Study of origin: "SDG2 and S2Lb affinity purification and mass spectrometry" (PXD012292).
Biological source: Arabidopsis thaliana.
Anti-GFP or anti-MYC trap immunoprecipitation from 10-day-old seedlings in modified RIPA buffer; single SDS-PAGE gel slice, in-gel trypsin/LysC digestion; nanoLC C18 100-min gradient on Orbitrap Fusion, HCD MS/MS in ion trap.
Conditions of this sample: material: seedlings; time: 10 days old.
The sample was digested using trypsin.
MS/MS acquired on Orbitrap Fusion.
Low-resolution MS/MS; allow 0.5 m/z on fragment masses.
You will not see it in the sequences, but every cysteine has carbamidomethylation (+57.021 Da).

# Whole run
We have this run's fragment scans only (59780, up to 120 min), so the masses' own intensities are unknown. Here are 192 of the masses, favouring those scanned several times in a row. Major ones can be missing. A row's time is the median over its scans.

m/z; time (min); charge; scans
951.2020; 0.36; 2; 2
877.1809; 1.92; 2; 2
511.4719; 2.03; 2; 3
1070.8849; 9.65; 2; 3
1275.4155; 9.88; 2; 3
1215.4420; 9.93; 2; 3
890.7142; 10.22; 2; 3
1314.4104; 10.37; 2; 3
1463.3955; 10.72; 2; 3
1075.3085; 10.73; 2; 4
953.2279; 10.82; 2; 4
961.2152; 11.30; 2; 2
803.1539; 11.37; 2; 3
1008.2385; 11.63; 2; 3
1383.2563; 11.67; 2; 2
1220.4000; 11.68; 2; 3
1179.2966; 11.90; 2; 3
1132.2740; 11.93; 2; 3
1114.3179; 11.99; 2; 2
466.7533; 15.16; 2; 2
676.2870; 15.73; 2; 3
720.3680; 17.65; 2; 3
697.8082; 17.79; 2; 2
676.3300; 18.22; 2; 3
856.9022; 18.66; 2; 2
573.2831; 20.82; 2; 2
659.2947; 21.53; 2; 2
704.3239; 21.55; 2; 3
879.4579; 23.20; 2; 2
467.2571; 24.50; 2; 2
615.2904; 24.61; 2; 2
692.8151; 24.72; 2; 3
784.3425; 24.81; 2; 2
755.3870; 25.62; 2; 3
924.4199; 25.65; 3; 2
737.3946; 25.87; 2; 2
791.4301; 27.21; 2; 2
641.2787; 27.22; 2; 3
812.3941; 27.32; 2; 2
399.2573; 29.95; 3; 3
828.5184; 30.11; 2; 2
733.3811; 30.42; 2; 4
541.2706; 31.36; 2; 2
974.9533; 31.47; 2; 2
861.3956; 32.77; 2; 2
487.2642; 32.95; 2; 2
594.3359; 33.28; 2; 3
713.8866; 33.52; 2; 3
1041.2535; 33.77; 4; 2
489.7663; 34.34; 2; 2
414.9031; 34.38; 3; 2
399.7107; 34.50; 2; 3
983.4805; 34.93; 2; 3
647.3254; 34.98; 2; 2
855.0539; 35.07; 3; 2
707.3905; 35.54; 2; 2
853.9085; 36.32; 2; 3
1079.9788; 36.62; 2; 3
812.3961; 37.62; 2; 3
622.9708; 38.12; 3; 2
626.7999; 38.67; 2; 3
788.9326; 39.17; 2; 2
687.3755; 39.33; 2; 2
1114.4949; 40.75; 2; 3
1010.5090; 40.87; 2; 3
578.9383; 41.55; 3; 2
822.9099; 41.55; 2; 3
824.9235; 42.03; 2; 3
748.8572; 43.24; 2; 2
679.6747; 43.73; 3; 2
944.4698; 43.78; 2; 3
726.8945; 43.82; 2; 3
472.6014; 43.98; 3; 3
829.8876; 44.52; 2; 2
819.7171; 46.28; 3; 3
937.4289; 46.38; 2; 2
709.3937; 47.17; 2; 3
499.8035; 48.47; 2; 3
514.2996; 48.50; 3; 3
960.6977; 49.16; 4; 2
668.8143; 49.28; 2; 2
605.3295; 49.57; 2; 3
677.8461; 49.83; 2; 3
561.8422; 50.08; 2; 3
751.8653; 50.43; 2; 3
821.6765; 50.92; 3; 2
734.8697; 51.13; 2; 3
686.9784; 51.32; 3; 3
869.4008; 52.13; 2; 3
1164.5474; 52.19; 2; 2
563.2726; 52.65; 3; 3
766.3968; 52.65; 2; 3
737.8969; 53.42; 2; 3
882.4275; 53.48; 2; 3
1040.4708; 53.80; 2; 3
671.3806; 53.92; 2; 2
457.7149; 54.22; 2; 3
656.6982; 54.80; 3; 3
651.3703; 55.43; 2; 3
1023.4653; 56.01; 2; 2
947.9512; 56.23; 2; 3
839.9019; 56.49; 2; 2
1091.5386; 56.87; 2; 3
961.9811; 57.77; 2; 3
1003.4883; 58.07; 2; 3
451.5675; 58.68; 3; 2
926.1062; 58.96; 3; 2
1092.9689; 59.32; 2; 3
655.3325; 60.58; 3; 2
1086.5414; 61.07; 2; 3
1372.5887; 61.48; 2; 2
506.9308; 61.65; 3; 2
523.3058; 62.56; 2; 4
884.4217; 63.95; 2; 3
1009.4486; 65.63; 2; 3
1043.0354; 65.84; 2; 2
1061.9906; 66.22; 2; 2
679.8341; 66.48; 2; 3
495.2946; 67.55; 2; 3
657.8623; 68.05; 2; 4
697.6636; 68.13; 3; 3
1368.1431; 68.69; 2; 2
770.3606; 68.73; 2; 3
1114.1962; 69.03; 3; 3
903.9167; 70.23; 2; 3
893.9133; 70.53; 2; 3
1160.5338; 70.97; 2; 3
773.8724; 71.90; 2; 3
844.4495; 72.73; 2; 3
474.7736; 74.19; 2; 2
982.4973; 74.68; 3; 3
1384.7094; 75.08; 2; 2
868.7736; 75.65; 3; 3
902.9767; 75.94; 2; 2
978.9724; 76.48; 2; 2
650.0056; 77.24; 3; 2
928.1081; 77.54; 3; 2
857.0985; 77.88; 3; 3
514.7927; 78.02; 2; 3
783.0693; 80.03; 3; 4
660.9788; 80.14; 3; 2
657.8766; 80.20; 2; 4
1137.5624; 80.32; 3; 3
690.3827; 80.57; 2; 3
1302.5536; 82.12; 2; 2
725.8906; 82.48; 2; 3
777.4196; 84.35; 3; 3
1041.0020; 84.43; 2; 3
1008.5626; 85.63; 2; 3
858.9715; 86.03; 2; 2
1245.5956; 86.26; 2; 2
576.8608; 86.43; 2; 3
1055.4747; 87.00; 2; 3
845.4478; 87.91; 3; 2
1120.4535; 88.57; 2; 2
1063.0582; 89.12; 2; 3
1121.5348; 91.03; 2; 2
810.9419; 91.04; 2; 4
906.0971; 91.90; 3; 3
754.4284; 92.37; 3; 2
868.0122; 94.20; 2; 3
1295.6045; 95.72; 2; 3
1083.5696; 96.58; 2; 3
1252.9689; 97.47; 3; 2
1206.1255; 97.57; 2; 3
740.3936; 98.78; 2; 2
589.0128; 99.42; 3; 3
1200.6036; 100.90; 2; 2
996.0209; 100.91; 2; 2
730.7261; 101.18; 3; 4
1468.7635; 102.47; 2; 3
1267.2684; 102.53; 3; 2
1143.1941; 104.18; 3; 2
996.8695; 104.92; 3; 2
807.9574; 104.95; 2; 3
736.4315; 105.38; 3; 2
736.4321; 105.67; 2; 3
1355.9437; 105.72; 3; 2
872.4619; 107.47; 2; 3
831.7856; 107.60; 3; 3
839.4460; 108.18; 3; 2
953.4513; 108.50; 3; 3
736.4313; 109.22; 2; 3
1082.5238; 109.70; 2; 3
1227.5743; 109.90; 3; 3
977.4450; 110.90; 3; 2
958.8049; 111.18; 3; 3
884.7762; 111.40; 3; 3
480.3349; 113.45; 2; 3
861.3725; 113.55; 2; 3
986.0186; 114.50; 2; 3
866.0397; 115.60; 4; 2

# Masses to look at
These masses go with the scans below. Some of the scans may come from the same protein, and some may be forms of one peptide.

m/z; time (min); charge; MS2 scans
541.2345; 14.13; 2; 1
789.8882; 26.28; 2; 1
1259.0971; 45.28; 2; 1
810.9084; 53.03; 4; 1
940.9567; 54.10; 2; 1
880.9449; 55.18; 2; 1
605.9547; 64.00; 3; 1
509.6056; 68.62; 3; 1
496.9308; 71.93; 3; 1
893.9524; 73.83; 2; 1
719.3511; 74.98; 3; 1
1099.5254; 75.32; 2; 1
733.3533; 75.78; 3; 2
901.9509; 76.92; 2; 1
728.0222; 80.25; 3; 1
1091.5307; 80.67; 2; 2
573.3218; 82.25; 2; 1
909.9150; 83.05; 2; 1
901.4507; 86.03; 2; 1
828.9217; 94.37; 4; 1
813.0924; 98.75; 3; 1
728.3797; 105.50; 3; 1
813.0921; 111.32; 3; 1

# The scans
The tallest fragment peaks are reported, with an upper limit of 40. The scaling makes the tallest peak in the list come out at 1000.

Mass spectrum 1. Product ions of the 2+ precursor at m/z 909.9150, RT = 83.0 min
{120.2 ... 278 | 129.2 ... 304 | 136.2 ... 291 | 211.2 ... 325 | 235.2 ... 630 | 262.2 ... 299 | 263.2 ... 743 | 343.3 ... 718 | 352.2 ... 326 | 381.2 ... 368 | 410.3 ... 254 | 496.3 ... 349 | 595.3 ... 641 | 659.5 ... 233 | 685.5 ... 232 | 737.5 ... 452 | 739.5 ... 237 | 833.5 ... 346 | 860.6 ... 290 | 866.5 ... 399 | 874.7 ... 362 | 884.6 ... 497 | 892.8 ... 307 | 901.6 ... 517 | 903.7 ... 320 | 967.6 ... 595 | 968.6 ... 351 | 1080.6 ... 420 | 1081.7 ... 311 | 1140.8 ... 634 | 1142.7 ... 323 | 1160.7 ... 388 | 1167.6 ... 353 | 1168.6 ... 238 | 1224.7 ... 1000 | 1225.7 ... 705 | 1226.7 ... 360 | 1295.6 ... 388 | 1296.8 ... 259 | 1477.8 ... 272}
Likeliest peptide: DFFNAGSLTEQLDSM(+15.99)K
Certainty: very high, 99%
Protein: Phosphoglucan, water dikinase, chloroplastic (GWD3, Q6ZY51)
Assigned peaks: [(120.2, "imm F"), (129.2, "y1-H2O+"), (235.2, "a2+"), (263.2, "b2+"), (381.2, "y3+"), (410.3, "b3+"), (496.3, "y4+"), (595.3, "b5+"), (737.5, "y6+"), (739.5, "b7+"), (866.5, "y7+"), (967.6, "y8+"), (968.6, "y8+ M+1"), (1080.6, "y9+"), (1081.7, "y9+ M+1"), (1167.6, "y10+"), (1168.6, "y10+ M+1"), (1224.7, "y11+"), (1225.7, "y11+ M+1"), (1295.6, "y12+"), (1296.8, "y12+ M+1")]

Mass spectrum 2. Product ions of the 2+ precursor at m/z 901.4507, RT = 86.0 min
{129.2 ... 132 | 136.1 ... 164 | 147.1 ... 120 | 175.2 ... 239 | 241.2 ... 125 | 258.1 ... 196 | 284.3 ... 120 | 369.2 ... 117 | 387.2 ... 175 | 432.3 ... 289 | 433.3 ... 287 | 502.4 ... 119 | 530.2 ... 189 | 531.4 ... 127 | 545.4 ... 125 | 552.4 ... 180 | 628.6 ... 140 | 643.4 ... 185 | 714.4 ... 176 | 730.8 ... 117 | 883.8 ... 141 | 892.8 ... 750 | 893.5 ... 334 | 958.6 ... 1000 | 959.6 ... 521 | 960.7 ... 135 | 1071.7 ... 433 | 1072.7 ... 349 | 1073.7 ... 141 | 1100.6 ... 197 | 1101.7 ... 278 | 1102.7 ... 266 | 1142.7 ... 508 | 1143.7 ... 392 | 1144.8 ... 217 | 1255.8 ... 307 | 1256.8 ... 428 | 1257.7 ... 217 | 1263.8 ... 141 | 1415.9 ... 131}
Likeliest peptide: QEECLAIGNELLAWR
Certainty: very high, 99%
Protein: Phosphoglucan, water dikinase, chloroplastic (GWD3, Q6ZY51)
Assigned peaks: [(175.2, "y1+"), (241.2, "b2-NH3+"), (258.1, "b2+"), (369.2, "b3-H2O+"), (387.2, "b3+"), (432.3, "y3+"), (530.2, "b4-NH3+"), (545.4, "y4+"), (628.6, "y11++"), (643.4, "b5-NH3+"), (714.4, "b6-NH3+"), (892.8, "p-H2O++"), (958.6, "y8+"), (959.6, "y8+ M+1"), (1071.7, "y9+"), (1072.7, "y9+ M+1"), (1142.7, "y10+"), (1143.7, "y10+ M+1"), (1255.8, "y11+"), (1257.7, "b11+"), (1415.9, "y12+")]

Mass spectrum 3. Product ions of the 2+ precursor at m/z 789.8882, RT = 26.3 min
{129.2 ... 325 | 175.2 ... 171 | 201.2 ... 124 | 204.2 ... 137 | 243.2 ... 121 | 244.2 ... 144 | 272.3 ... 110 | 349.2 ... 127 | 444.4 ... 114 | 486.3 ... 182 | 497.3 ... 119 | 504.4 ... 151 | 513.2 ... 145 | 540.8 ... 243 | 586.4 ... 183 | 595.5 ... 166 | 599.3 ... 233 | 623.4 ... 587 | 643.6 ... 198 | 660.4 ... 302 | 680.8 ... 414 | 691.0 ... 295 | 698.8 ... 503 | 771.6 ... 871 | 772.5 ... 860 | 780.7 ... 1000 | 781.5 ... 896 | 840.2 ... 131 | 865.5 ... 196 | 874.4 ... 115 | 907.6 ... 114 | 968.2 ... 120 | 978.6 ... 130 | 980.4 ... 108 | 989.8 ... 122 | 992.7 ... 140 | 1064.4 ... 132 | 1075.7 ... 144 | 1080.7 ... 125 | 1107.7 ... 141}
Likeliest peptide: TPSWELHELHSSR
Certainty: very high, 99%
Protein: a variant or close relative of Indole-3-acetic acid-amido synthetase GH3.15 (GH3.15, Q8GZ29)
Assigned peaks: [(175.2, "y1+"), (244.2, "y2-H2O+"), (349.2, "y3+"), (486.3, "y4+"), (599.3, "y5+"), (691.0, "y11++"), (780.7, "p-H2O++"), (865.5, "y7+"), (978.6, "y8+"), (980.4, "b8+"), (1075.7, "b9-H2O+"), (1107.7, "y9+")]

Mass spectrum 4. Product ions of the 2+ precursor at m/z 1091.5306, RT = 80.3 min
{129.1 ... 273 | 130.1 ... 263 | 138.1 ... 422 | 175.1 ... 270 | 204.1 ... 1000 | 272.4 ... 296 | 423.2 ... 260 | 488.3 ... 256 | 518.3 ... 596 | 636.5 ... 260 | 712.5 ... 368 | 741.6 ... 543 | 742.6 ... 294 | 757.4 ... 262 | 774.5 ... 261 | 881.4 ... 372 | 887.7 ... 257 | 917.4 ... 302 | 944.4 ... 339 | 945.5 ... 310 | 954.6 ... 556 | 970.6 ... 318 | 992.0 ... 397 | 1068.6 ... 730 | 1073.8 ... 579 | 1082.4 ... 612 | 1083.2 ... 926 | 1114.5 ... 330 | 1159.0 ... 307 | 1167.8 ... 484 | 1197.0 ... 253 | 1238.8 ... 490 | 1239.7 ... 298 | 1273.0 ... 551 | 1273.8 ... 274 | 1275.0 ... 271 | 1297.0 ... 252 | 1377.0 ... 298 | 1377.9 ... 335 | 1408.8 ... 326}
Likeliest peptide: (+26.02)-AGSMDNGDGIAVGWLGHPVFR
Certainty: very low, 35%
Protein: Photosystem II CP47 reaction center protein (psbB, P56777), if the peptide is right
Assigned peaks: [(175.1, "y1+"), (488.3, "b5+"), (518.3, "y4+"), (712.5, "y6+"), (757.4, "b8-NH3+"), (881.4, "b18++"), (944.4, "b10+"), (1068.6, "y9+"), (1082.4, "p-H2O++"), (1114.5, "b12+"), (1167.8, "y10+"), (1238.8, "y11+"), (1239.7, "y11+ M+1"), (1408.8, "y13+")]

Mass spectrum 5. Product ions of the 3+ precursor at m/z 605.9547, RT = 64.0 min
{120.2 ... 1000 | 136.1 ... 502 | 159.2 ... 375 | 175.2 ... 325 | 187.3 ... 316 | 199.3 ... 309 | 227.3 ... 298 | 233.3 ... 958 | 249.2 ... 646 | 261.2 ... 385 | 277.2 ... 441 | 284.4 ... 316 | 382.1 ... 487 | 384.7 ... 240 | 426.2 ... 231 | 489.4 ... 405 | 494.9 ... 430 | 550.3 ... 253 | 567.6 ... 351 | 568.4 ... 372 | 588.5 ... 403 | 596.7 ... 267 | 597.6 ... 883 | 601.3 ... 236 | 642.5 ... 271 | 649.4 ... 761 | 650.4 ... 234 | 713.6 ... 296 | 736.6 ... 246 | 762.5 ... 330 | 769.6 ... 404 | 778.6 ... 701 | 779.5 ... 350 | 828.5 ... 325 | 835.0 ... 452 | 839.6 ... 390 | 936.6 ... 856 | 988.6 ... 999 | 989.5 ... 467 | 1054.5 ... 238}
Likeliest peptide: FLEDHWPELCSNIR
Certainty: very high, 99%
Protein: Indole-3-acetic acid-amido synthetase GH3.15 (GH3.15, Q8GZ29)
Assigned peaks: [(120.2, "imm F"), (159.2, "imm W"), (175.2, "y1+"), (233.3, "a2+"), (261.2, "b2+"), (489.4, "y4+"), (494.9, "y8++"), (642.5, "b5+"), (649.4, "y5+"), (650.4, "y5+ M+1"), (713.6, "y11++"), (762.5, "y6+"), (778.6, "y12++"), (828.5, "b6+"), (835.0, "y13++"), (988.6, "y8+"), (989.5, "y8+ M+1"), (1054.5, "b8+")]

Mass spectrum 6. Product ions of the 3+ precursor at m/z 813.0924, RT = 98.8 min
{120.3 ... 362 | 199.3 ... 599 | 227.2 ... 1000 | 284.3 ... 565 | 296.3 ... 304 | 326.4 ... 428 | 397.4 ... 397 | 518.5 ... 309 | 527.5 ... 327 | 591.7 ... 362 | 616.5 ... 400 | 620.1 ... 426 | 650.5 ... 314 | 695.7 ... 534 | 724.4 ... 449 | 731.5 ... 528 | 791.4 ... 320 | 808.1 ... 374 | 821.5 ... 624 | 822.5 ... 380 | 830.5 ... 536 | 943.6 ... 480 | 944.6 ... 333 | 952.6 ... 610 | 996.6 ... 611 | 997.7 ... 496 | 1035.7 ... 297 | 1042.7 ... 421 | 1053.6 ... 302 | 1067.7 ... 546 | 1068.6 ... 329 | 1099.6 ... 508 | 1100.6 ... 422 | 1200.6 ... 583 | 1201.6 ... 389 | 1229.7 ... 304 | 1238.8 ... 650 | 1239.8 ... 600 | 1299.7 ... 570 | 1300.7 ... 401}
Likeliest peptide: (+42.01)-RMPTFFETFPVVLVDGDGIVR
Certainty: very low, 35%
Protein: Photosystem II CP47 reaction center protein (psbB, P56777), if the peptide is right
Assigned peaks: [(120.3, "imm F"), (199.3, "b1+"), (616.5, "y6+"), (620.1, "y12++"), (731.5, "y7+"), (830.5, "y8+"), (943.6, "y9+"), (944.6, "y9+ M+1"), (1035.7, "b8-NH3+"), (1042.7, "y10+"), (1238.8, "y12+"), (1239.8, "y12+ M+1")]

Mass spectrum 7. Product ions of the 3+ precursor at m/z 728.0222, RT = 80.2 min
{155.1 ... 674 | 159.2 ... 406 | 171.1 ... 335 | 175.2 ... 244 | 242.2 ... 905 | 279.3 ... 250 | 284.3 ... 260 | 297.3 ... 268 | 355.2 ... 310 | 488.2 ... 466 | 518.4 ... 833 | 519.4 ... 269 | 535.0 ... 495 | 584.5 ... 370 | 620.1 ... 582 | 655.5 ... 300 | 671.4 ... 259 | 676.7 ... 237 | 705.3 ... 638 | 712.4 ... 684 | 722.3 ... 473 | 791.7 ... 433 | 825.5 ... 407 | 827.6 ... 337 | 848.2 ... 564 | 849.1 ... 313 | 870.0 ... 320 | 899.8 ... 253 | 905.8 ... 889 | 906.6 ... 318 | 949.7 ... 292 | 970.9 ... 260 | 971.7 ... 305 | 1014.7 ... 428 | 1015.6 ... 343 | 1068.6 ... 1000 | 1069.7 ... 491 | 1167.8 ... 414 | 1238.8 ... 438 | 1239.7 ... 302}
Likeliest peptide: (+26.02)-AGSMDNGDGIAVGWLGHPVFR
Certainty: high, 85%
Protein: Photosystem II CP47 reaction center protein (psbB, P56777)
Assigned peaks: [(155.1, "b2+"), (159.2, "imm W"), (175.2, "y1+"), (242.2, "b3+"), (355.2, "b4-H2O+"), (488.2, "b5+"), (518.4, "y4+"), (519.4, "y4+ M+1"), (535.0, "y9++"), (584.5, "y10++"), (620.1, "y11++"), (655.5, "y5+"), (676.7, "y12++"), (705.3, "y13++"), (712.4, "y6+"), (722.3, "p-H2O+++"), (825.5, "y7+"), (848.2, "y16++"), (905.8, "y17++"), (970.9, "y18++"), (1014.7, "y19++"), (1068.6, "y9+"), (1069.7, "y9+ M+1"), (1167.8, "y10+"), (1238.8, "y11+"), (1239.7, "y11+ M+1")]

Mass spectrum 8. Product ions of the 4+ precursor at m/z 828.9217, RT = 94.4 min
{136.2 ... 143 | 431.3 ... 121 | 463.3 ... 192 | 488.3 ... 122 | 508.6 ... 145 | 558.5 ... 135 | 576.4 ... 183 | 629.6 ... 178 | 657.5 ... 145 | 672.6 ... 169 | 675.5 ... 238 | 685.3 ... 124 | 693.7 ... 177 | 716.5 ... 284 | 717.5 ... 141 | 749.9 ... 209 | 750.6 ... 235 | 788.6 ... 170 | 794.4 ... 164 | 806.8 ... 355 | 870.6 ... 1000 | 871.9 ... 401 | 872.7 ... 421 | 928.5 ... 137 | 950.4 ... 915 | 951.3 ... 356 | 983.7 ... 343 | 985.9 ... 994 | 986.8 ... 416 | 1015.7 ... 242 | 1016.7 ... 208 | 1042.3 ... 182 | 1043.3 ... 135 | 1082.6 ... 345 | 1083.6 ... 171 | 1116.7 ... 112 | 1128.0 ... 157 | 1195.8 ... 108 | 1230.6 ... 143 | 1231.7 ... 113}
Likeliest peptide: ADGDEEVSAANGNIAGVMLLQELPHLSHLGVR
Certainty: high, 90%
Protein: Phosphoglucan, water dikinase, chloroplastic (GWD3, Q6ZY51)
Assigned peaks: [(488.3, "b5+"), (508.6, "y9++"), (629.6, "y11++"), (657.5, "y18+++"), (672.6, "b14++"), (693.7, "y12++"), (716.5, "b7+"), (717.5, "b7+ M+1"), (749.9, "y13++"), (806.8, "y14++"), (871.9, "y15++"), (950.4, "y17++"), (985.9, "y18++ or y28+++"), (1015.7, "y9+"), (1042.3, "y19++ or b11-NH3+"), (1128.0, "y21++"), (1230.6, "b13+"), (1231.7, "b13+ M+1")]

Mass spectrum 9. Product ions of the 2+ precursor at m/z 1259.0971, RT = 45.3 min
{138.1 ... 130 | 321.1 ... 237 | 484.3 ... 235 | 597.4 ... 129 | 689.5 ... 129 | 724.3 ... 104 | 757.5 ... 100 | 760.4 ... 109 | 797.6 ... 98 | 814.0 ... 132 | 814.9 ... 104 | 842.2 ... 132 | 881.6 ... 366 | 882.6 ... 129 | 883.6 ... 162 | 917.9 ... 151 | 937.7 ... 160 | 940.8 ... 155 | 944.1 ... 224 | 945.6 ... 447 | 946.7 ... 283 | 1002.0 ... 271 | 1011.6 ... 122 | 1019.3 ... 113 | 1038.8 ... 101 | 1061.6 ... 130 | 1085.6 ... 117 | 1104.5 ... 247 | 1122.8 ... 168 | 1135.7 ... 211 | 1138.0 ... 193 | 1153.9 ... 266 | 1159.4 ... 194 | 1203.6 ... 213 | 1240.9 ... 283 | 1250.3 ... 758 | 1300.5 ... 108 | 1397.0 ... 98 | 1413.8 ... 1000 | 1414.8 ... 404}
Likeliest peptide: SLSIDDEESKPGSSSSNSLLYSSK
Certainty: high, 90%
Protein: Phosphoglucan, water dikinase, chloroplastic (GWD3, Q6ZY51)
Assigned peaks: [(321.1, "y3+"), (484.3, "y4+"), (597.4, "y5+"), (760.4, "b7+"), (797.6, "y7+"), (944.1, "y18++"), (1002.0, "y19++"), (1085.6, "y10+"), (1104.5, "b10+"), (1159.4, "y22++"), (1250.3, "p-H2O++"), (1413.8, "y14+"), (1414.8, "y14+ M+1")]

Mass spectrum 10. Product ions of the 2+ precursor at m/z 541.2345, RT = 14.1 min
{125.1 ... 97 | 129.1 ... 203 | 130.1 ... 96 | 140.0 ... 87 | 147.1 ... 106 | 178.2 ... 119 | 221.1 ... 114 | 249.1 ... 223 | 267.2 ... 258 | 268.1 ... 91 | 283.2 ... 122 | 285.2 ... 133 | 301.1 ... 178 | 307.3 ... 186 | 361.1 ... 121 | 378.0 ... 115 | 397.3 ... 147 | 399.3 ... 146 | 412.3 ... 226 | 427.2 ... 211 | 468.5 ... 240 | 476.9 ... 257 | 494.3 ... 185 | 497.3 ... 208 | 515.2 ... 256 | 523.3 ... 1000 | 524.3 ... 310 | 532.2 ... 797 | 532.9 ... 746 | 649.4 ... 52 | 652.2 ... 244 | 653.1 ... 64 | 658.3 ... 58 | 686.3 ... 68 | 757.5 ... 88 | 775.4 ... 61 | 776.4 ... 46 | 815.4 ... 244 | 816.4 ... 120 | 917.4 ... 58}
Likeliest peptide: EHYHHACK
Certainty: very high, 99%
Protein: Defensin-like protein 204 (At3g05727, Q56XB0)
Assigned peaks: [(129.1, "y1-H2O+"), (147.1, "y1+"), (249.1, "b2-H2O+"), (267.2, "b2+"), (307.3, "y2+"), (378.0, "y3+"), (412.3, "b3-H2O+"), (476.9, "y7++"), (515.2, "y4+"), (532.2, "p-H2O++"), (652.2, "y5+"), (653.1, "y5+ M+1"), (686.3, "b5-H2O+"), (757.5, "b6-H2O+"), (775.4, "b6+"), (815.4, "y6+"), (816.4, "y6+ M+1"), (917.4, "b7-H2O+")]

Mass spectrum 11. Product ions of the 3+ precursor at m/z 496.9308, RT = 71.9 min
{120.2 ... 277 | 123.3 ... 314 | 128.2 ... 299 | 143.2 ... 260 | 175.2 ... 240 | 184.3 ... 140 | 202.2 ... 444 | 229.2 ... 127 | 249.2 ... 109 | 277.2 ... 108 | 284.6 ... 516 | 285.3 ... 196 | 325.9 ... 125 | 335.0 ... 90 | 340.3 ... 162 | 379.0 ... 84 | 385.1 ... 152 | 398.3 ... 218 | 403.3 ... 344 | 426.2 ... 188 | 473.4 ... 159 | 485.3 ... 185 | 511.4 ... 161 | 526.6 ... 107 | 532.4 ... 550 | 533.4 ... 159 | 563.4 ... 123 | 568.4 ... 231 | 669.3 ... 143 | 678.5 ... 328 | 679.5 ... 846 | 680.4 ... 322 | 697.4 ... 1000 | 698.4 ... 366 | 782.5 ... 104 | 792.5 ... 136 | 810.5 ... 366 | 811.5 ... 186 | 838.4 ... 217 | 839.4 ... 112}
Likeliest peptide: (+42.01)-RAQLGEIFELDR
Certainty: moderate, 75%
Protein: Photosystem II CP47 reaction center protein (psbB, P56777), if the peptide is right
Assigned peaks: [(120.2, "imm F"), (175.2, "y1+"), (202.2, "y3++"), (284.6, "b5++"), (340.3, "y5++ or b6-H2O++"), (398.3, "b3+"), (403.3, "y3+"), (511.4, "b4+"), (532.4, "y4+"), (533.4, "y4+ M+1"), (568.4, "b5+"), (679.5, "y5+"), (680.4, "y5+ M+1"), (697.4, "b6+"), (698.4, "b6+ M+1"), (792.5, "y6+"), (810.5, "b7+"), (811.5, "b7+ M+1")]

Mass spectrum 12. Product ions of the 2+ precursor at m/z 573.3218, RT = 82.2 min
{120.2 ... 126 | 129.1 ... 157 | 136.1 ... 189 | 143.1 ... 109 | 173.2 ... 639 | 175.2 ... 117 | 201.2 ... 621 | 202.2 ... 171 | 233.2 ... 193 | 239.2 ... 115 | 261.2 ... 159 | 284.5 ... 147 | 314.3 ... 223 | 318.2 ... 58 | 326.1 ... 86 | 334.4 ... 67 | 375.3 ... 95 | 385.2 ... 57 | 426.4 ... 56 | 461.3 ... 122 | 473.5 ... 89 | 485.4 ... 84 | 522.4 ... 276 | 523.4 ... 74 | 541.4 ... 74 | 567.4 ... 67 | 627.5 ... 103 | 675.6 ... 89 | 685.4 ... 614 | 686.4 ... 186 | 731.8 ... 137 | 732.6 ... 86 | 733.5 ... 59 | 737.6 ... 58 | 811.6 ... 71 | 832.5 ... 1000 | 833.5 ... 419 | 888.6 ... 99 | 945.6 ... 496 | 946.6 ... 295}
Likeliest peptide: SLIFYFVTR
Certainty: very high, 99%
Protein: Indole-3-acetic acid-amido synthetase GH3.15 (GH3.15, Q8GZ29)
Assigned peaks: [(120.2, "imm F"), (136.1, "imm Y"), (173.2, "a2+"), (175.2, "y1+"), (201.2, "b2+"), (314.3, "b3+"), (334.4, "y5-H2O++"), (375.3, "y3+"), (461.3, "b4+"), (473.5, "y7++"), (522.4, "y4+"), (523.4, "y4+ M+1"), (685.4, "y5+"), (686.4, "y5+ M+1"), (832.5, "y6+"), (833.5, "y6+ M+1"), (945.6, "y7+"), (946.6, "y7+ M+1")]

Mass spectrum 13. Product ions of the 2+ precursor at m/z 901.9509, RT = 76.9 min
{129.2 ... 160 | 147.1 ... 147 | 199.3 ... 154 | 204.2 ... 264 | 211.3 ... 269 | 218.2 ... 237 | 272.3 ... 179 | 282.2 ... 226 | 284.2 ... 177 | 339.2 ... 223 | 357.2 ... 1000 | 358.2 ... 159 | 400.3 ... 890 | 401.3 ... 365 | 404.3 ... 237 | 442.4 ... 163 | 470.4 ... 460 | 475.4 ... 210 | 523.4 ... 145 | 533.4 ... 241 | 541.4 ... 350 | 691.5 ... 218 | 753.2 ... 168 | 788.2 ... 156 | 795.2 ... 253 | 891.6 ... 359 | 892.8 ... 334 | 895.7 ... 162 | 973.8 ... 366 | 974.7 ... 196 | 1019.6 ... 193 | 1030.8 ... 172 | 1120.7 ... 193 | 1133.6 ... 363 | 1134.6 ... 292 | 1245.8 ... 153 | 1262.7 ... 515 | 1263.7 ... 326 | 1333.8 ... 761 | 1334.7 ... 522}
Likeliest peptide: (+42.01)-VSAGLAENQSLSEAWAK
Certainty: moderate, 70%
Protein: Photosystem II CP47 reaction center protein (psbB, P56777), if the peptide is right
Assigned peaks: [(129.2, "y1-H2O+"), (147.1, "y1+"), (211.3, "b2-H2O+"), (218.2, "y2+"), (272.3, "a3+"), (282.2, "b3-H2O+"), (339.2, "b4-H2O+"), (357.2, "b4+"), (358.2, "b4+ M+1"), (404.3, "y3+"), (442.4, "a5+"), (470.4, "b5+"), (475.4, "y4+"), (523.4, "b6-H2O+"), (541.4, "b6+"), (691.5, "y6+"), (788.2, "y15++"), (891.6, "y8+"), (1019.6, "y9+"), (1133.6, "y10+"), (1134.6, "y10+ M+1"), (1262.7, "y11+"), (1263.7, "y11+ M+1"), (1333.8, "y12+"), (1334.7, "y12+ M+1")]

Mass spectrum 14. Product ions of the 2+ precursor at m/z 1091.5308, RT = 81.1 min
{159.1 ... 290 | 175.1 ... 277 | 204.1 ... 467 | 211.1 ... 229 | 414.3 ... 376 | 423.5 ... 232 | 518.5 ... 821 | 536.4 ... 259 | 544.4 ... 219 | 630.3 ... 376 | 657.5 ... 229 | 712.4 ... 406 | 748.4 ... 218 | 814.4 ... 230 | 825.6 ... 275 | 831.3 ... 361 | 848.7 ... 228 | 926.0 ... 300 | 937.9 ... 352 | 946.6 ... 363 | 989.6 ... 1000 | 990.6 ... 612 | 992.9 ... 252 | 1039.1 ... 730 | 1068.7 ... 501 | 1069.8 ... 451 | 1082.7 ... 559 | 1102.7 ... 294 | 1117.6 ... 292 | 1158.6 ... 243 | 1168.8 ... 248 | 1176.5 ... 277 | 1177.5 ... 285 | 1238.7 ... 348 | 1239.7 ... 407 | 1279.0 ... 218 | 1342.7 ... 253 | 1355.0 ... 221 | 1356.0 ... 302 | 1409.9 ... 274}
Likeliest peptide: unassigned

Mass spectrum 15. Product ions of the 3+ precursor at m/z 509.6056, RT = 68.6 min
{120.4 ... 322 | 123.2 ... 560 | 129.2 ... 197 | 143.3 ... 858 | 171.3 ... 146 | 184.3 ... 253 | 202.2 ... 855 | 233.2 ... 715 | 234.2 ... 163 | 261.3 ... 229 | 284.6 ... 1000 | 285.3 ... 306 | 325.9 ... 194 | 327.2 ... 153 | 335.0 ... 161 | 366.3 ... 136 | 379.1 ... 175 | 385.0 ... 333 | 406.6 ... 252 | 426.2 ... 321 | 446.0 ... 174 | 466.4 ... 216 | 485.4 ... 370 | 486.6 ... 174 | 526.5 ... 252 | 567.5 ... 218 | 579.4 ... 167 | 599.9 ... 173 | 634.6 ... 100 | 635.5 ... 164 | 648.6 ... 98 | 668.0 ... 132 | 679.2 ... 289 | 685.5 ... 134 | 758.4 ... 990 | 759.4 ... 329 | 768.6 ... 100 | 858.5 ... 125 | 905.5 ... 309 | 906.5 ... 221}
Likeliest peptide: GLSALNLFFECKK
Certainty: high, 90%
Protein: Phosphoglucan, water dikinase, chloroplastic (GWD3, Q6ZY51)
Assigned peaks: [(120.4, "imm F"), (143.3, "a2+"), (171.3, "b2+"), (599.9, "y9++"), (635.5, "y10++"), (679.2, "y11++"), (858.5, "y6+")]

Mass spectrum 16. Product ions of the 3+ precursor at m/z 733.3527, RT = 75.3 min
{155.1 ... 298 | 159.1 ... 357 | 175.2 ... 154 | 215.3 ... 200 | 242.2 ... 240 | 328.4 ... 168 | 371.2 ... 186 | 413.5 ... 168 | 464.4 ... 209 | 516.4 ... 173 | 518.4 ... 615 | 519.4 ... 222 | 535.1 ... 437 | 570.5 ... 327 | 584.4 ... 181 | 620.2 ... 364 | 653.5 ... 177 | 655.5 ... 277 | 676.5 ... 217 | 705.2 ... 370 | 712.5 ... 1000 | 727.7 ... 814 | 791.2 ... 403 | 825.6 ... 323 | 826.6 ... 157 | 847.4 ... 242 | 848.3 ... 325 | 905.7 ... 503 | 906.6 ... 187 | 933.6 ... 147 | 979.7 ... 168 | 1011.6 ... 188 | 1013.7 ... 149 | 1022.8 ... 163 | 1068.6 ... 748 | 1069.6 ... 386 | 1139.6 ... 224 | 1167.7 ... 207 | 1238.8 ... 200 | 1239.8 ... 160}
Against scan 7, this peptide measures about 15.99 Da heavier. Shared peaks include scan 7's y10+, y10++, y11+, y11++, y12++, y13++, y16++ and y17++. Shifted by that mass, divided by the ion's charge: that scan's y19++ to 1022.8.
Likeliest peptide: (+26.02)-AGSM(+15.99)DNGDGIAVGWLGHPVFR
Certainty: moderate, 80%
Protein: Photosystem II CP47 reaction center protein (psbB, P56777), if the peptide is right
Assigned peaks: [(155.1, "b2+"), (159.1, "imm W"), (175.2, "y1+"), (242.2, "b3+"), (328.4, "y5++"), (371.2, "b4-H2O+"), (413.5, "y7++"), (516.4, "b11++"), (518.4, "y4+"), (519.4, "y4+ M+1"), (535.1, "y9++"), (584.4, "y10++"), (620.2, "y11++"), (655.5, "y5+"), (676.5, "y12++"), (705.2, "y13++"), (712.5, "y6+"), (727.7, "p-H2O+++"), (791.2, "y15++"), (825.6, "y7+"), (826.6, "y7+ M+1"), (847.4, "b9+"), (848.3, "y16++"), (905.7, "y17++"), (1011.6, "y8+"), (1013.7, "y19-H2O++"), (1022.8, "y19++"), (1068.6, "y9+"), (1069.6, "y9+ M+1"), (1167.7, "y10+"), (1238.8, "y11+"), (1239.8, "y11+ M+1")]

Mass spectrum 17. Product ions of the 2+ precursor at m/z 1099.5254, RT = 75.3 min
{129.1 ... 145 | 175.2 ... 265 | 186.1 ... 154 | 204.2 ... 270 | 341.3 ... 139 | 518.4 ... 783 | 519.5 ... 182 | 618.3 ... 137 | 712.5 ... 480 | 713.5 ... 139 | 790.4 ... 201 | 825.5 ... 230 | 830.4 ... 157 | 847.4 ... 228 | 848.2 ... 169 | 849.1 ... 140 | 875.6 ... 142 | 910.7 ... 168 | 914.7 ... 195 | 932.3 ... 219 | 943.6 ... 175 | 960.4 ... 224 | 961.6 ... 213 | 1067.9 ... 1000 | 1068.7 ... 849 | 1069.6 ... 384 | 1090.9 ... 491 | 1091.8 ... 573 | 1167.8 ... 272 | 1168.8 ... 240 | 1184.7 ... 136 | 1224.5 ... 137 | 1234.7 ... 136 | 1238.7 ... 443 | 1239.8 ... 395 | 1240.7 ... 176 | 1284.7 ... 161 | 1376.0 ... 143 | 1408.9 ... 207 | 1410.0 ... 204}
Likeliest peptide: (+42.01)-AGSMDNGDGIAVGWLGHPVFR
Certainty: very low, 35%
Protein: Photosystem II CP47 reaction center protein (psbB, P56777), if the peptide is right
Assigned peaks: [(175.2, "y1+"), (518.4, "y4+"), (519.5, "y4+ M+1"), (618.3, "b6+"), (712.5, "y6+"), (713.5, "y6+ M+1"), (790.4, "b8+"), (825.5, "y7+"), (830.4, "b9-NH3+"), (847.4, "b9+"), (960.4, "b10+"), (1068.7, "y9+"), (1069.6, "y9+ M+1"), (1090.9, "p-H2O++"), (1167.8, "y10+"), (1168.8, "y10+ M+1"), (1238.7, "y11+"), (1239.8, "y11+ M+1"), (1408.9, "y13+"), (1410.0, "y13+ M+1")]

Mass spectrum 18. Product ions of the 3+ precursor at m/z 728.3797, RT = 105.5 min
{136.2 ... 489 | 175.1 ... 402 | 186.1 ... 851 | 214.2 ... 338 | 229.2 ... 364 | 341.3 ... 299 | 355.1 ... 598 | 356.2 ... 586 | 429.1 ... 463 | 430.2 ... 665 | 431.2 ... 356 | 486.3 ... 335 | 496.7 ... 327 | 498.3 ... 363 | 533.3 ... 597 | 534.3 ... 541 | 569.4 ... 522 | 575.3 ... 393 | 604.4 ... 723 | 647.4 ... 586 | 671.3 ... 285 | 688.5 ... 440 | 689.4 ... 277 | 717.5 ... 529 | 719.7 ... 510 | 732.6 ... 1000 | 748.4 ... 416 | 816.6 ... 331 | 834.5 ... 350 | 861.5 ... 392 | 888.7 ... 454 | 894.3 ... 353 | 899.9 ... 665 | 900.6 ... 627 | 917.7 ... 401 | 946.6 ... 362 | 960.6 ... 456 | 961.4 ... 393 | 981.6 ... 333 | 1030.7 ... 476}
Likeliest peptide: HSLGYLYFLEVLTCGPVSK
Certainty: high, 90%
Protein: COP9 signalosome complex subunit 3 (AT9943_LOCUS19111, A0A7G2FEI6)
Assigned peaks: [(136.2, "imm Y"), (430.2, "y4+"), (647.4, "y6+"), (671.3, "b6+"), (748.4, "y7+"), (834.5, "b7+"), (861.5, "y8+"), (960.6, "y9+"), (981.6, "b8+")]

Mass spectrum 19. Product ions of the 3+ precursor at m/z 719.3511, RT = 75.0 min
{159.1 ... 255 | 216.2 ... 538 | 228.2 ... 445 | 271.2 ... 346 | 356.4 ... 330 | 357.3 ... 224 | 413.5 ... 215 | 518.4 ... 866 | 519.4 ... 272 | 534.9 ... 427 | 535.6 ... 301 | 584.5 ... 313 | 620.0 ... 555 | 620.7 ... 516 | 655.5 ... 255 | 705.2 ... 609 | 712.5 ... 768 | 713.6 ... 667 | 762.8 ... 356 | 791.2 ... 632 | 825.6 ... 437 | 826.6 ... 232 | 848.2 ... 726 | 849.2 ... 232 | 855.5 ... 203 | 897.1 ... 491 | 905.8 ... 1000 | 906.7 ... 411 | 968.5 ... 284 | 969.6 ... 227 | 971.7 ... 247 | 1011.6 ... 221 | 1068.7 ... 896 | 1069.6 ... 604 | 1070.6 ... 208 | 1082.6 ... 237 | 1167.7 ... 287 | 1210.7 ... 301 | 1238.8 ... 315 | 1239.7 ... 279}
Relative to scan 7, the neutral mass is about 26.01 Da lighter. The peaks in common include scan 7's y9++, y10+, y10++, y11+, y11++, y13++, y16++ and y17++. Shifted by that mass: that scan's b3+ to 216.2.
Likeliest peptide: AGSMDNGDGIAVGWLGHPVFR
Certainty: very high, 99%
Protein: Photosystem II CP47 reaction center protein (psbB, P56777)
Assigned peaks: [(159.1, "imm W"), (216.2, "b3+"), (413.5, "y7++"), (518.4, "y4+"), (519.4, "y4+ M+1"), (534.9, "y9++"), (584.5, "y10++"), (620.0, "y11++"), (655.5, "y5+"), (705.2, "y13++"), (712.5, "y6+"), (762.8, "y14++"), (791.2, "y15++"), (825.6, "y7+"), (826.6, "y7+ M+1"), (848.2, "y16++"), (905.8, "y17++"), (1011.6, "y8+"), (1068.7, "y9+"), (1069.6, "y9+ M+1"), (1167.7, "y10+"), (1238.8, "y11+"), (1239.7, "y11+ M+1")]

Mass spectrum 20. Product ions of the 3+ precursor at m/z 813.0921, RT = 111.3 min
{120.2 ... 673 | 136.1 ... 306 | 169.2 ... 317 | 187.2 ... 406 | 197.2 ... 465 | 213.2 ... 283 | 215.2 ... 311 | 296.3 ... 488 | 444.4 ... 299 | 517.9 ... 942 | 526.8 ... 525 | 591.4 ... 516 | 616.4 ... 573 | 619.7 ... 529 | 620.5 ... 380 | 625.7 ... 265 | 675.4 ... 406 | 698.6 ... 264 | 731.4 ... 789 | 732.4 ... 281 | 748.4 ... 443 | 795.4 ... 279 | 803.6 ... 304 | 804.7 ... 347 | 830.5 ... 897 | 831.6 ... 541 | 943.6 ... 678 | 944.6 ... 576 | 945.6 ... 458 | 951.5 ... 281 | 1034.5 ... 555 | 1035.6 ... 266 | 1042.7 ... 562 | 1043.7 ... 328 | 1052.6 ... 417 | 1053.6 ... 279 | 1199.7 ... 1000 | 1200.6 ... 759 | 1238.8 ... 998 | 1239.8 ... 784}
Likeliest peptide: (+26.02)-RM(+15.99)PTFFETFPVVLVDGDGIVR
Certainty: moderate, 65%
Alternatives: (+26.02)-RMP(+15.99)TFFETFPVVLVDGDGIVR, very low, 5%
The peaks do not settle the modification site.
Protein: Photosystem II CP47 reaction center protein (psbB, P56777), if the peptide is right
Assigned peaks (best match): [(120.2, "imm F"), (444.4, "y4+"), (526.8, "b8++"), (616.4, "y6+"), (619.7, "y12++"), (675.4, "b5+"), (698.6, "b11++"), (731.4, "y7+"), (732.4, "y7+ M+1"), (795.4, "b13-H2O++"), (804.7, "b13++"), (830.5, "y8+"), (831.6, "y8+ M+1"), (943.6, "y9+"), (951.5, "b7+"), (1042.7, "y10+"), (1043.7, "y10+ M+1"), (1052.6, "b8+"), (1053.6, "b8+ M+1"), (1199.7, "b9+"), (1200.6, "b9+ M+1"), (1238.8, "y12+"), (1239.8, "y12+ M+1")]

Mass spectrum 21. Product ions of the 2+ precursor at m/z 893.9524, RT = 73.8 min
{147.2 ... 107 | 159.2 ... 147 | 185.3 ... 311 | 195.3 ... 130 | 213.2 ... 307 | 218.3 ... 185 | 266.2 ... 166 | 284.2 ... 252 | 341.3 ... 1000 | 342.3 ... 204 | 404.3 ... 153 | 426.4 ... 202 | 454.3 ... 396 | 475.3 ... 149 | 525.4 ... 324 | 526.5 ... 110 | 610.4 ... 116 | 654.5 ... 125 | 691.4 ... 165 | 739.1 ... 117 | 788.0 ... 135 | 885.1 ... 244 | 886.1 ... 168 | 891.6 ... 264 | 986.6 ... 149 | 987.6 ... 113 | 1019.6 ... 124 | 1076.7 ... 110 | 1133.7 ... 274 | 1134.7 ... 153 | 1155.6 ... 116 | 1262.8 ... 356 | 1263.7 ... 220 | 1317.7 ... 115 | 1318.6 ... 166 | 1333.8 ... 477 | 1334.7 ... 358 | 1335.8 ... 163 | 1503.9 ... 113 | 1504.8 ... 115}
Likeliest peptide: (+26.02)-VSAGLAENQSLSEAWAK
Certainty: high, 90%
Protein: Photosystem II CP47 reaction center protein (psbB, P56777)
Assigned peaks: [(147.2, "y1+"), (159.2, "imm W"), (185.3, "a2+"), (195.3, "b2-H2O+"), (213.2, "b2+"), (218.3, "y2+"), (266.2, "b3-H2O+"), (284.2, "b3+"), (341.3, "b4+"), (404.3, "y3+"), (426.4, "a5+"), (454.3, "b5+"), (475.3, "y4+"), (525.4, "b6+"), (526.5, "b6+ M+1"), (654.5, "b7+"), (691.4, "y6+"), (788.0, "y15++"), (885.1, "p-H2O++"), (891.6, "y8+"), (1019.6, "y9+"), (1133.7, "y10+"), (1134.7, "y10+ M+1"), (1262.8, "y11+"), (1263.7, "y11+ M+1"), (1333.8, "y12+"), (1334.7, "y12+ M+1"), (1503.9, "y14+"), (1504.8, "y14+ M+1")]

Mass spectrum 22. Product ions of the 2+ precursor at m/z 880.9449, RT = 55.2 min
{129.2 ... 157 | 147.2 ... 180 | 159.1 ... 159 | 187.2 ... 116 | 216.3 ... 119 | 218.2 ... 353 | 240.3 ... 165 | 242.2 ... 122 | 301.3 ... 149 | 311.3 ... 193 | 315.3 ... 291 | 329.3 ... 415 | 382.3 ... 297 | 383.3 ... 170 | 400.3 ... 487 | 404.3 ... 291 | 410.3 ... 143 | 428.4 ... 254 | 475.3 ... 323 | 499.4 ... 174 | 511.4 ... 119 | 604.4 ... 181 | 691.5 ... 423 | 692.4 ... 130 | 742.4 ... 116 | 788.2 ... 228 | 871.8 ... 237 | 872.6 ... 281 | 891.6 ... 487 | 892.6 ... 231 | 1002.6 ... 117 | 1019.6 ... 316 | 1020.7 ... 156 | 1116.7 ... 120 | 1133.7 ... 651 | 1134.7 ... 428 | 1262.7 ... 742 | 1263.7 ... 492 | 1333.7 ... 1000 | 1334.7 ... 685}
Relative to scan 21, this peptide measures about 26.02 Da lighter. Shared peaks include that scan's y4+, y6+, y8+, y9+, y10+, y11+, y12+ and y15++. Moved by the same mass: scan 21's b2+ to 187.2, b4+ to 315.3, b5+ to 428.4, b6+ to 499.4.
Likeliest peptide: VSAGLAENQSLSEAWAK
Certainty: very high, 99%
Protein: Photosystem II CP47 reaction center protein (psbB, P56777)
Assigned peaks: [(129.2, "y1-H2O+"), (147.2, "y1+"), (187.2, "b2+"), (218.2, "y2+"), (240.3, "b3-H2O+"), (315.3, "b4+"), (400.3, "a5+"), (404.3, "y3+"), (410.3, "b5-H2O+"), (428.4, "b5+"), (475.3, "y4+"), (499.4, "b6+"), (604.4, "y5+"), (691.5, "y6+"), (692.4, "y6+ M+1"), (742.4, "b8+"), (788.2, "y15++"), (891.6, "y8+"), (892.6, "y8+ M+1"), (1002.6, "y9-NH3+"), (1019.6, "y9+"), (1020.7, "y9+ M+1"), (1116.7, "y10-NH3+"), (1133.7, "y10+"), (1134.7, "y10+ M+1"), (1262.7, "y11+"), (1263.7, "y11+ M+1"), (1333.7, "y12+"), (1334.7, "y12+ M+1")]

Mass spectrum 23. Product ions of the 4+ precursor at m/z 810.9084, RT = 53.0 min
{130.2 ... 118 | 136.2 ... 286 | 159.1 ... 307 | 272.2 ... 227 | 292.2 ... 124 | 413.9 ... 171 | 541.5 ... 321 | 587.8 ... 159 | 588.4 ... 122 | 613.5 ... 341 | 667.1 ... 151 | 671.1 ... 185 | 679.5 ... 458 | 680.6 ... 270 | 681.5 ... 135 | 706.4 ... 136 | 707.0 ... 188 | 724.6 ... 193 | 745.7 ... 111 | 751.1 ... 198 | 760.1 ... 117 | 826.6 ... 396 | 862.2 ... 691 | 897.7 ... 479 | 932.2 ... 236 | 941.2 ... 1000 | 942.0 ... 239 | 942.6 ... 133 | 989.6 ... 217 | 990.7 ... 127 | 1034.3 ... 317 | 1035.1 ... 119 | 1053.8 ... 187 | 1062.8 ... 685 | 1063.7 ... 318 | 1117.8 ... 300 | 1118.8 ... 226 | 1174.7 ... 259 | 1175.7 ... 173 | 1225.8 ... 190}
Likeliest peptide: EEDGFTLVNLNQSQVSFARDPYILASQAK
Certainty: high, 90%
Protein: En/Spm-like transposon protein (At2g05650, Q9SIC0)
Assigned peaks: [(130.2, "y1-NH3+ or b2++"), (136.2, "imm Y"), (667.1, "y12++"), (679.5, "b6+"), (724.6, "b13++"), (897.7, "y16++"), (941.2, "y17++"), (1174.7, "b21++")]

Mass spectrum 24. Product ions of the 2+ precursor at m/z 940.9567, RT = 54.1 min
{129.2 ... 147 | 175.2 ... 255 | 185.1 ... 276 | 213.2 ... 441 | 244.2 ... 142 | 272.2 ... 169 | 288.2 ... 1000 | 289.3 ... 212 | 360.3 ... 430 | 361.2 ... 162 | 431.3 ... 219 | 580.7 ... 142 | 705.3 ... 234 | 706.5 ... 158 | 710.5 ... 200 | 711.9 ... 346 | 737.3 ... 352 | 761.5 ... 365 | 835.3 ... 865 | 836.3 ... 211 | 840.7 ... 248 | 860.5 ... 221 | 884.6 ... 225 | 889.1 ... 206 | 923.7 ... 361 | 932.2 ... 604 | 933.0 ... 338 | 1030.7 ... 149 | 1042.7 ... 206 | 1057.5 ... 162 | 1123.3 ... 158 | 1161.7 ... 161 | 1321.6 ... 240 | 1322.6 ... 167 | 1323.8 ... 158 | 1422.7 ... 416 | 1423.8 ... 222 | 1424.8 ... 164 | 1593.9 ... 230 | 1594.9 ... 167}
Likeliest peptide: IVFVTCDDDDKVADIR
Certainty: very high, 99%
Protein: Phosphoglucan, water dikinase, chloroplastic (GWD3, Q6ZY51)
Assigned peaks: [(175.2, "y1+"), (185.1, "a2+"), (213.2, "b2+"), (288.2, "y2+"), (360.3, "b3+"), (431.3, "a4+"), (711.9, "y12++"), (761.5, "y13++"), (835.3, "y14++"), (884.6, "y15++"), (932.2, "p-H2O++"), (1161.7, "y10+"), (1321.6, "y11+"), (1322.6, "y11+ M+1"), (1422.7, "y12+"), (1423.8, "y12+ M+1"), (1593.9, "b14+"), (1594.9, "b14+ M+1")]

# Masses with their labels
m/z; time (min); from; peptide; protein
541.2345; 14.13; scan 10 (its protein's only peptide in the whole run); EHYHHACK; At3g05727 (rests on one peptide)
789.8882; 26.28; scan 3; TPSWELHELHSSR; a variant or close relative of GH3.15
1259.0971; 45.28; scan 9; SLSIDDEESKPGSSSSNSLLYSSK; GWD3
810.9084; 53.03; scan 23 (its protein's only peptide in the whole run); EEDGFTLVNLNQSQVSFARDPYILASQAK; En/Spm-like transposon protein (Q9SIC0) (rests on one peptide)
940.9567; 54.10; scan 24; IVFVTCDDDDKVADIR; GWD3
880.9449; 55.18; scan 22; VSAGLAENQSLSEAWAK; psbB
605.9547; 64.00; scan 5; FLEDHWPELCSNIR; GH3.15
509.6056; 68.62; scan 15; GLSALNLFFECKK; GWD3
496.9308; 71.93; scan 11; (+42.01)-RAQLGEIFELDR (uncertain); psbB, if the peptide is right
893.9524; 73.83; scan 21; (+26.02)-VSAGLAENQSLSEAWAK; psbB
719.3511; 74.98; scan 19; AGSMDNGDGIAVGWLGHPVFR; psbB
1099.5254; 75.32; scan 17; (+42.01)-AGSMDNGDGIAVGWLGHPVFR (only a guess); psbB, if the peptide is right
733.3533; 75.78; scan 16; (+26.02)-AGSM(+15.99)DNGDGIAVGWLGHPVFR (uncertain); psbB, if the peptide is right
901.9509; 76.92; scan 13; (+42.01)-VSAGLAENQSLSEAWAK (uncertain); psbB, if the peptide is right
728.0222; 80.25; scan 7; (+26.02)-AGSMDNGDGIAVGWLGHPVFR; psbB
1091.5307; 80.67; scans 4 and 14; (+26.02)-AGSMDNGDGIAVGWLGHPVFR (only a guess); psbB, if the peptide is right
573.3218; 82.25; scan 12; SLIFYFVTR; GH3.15
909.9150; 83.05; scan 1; DFFNAGSLTEQLDSM(+15.99)K; GWD3
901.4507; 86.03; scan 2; QEECLAIGNELLAWR; GWD3
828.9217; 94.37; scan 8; ADGDEEVSAANGNIAGVMLLQELPHLSHLGVR; GWD3
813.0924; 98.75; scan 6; (+42.01)-RMPTFFETFPVVLVDGDGIVR (only a guess); psbB, if the peptide is right
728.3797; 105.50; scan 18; HSLGYLYFLEVLTCGPVSK; COP9 signalosome complex subunit 3 (A0A7G2FEI6)
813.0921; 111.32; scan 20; (+26.02)-RM(+15.99)PTFFETFPVVLVDGDGIVR (uncertain); psbB, if the peptide is right

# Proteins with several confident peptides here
- Scans 1, 2, 8, 9, 15 and 24: 6 peptides of Phosphoglucan, water dikinase, chloroplastic (GWD3, Q6ZY51). These scans cover residues 434-449, 456-468, 583-597, 732-763, 769-784 and 835-858 of its 1196 residues.
- Scans 3, 5 and 12: 3 peptides of Indole-3-acetic acid-amido synthetase GH3.15 (GH3.15, Q8GZ29) or of its close relatives.
- Scans 7, 19, 21 and 22: 2 peptides of Photosystem II CP47 reaction center protein (psbB, P56777). These scans cover residues 288-304 and 327-347 of its 508 residues. Scans 4, 6, 11, 13, 16, 17 and 20 may belong here too.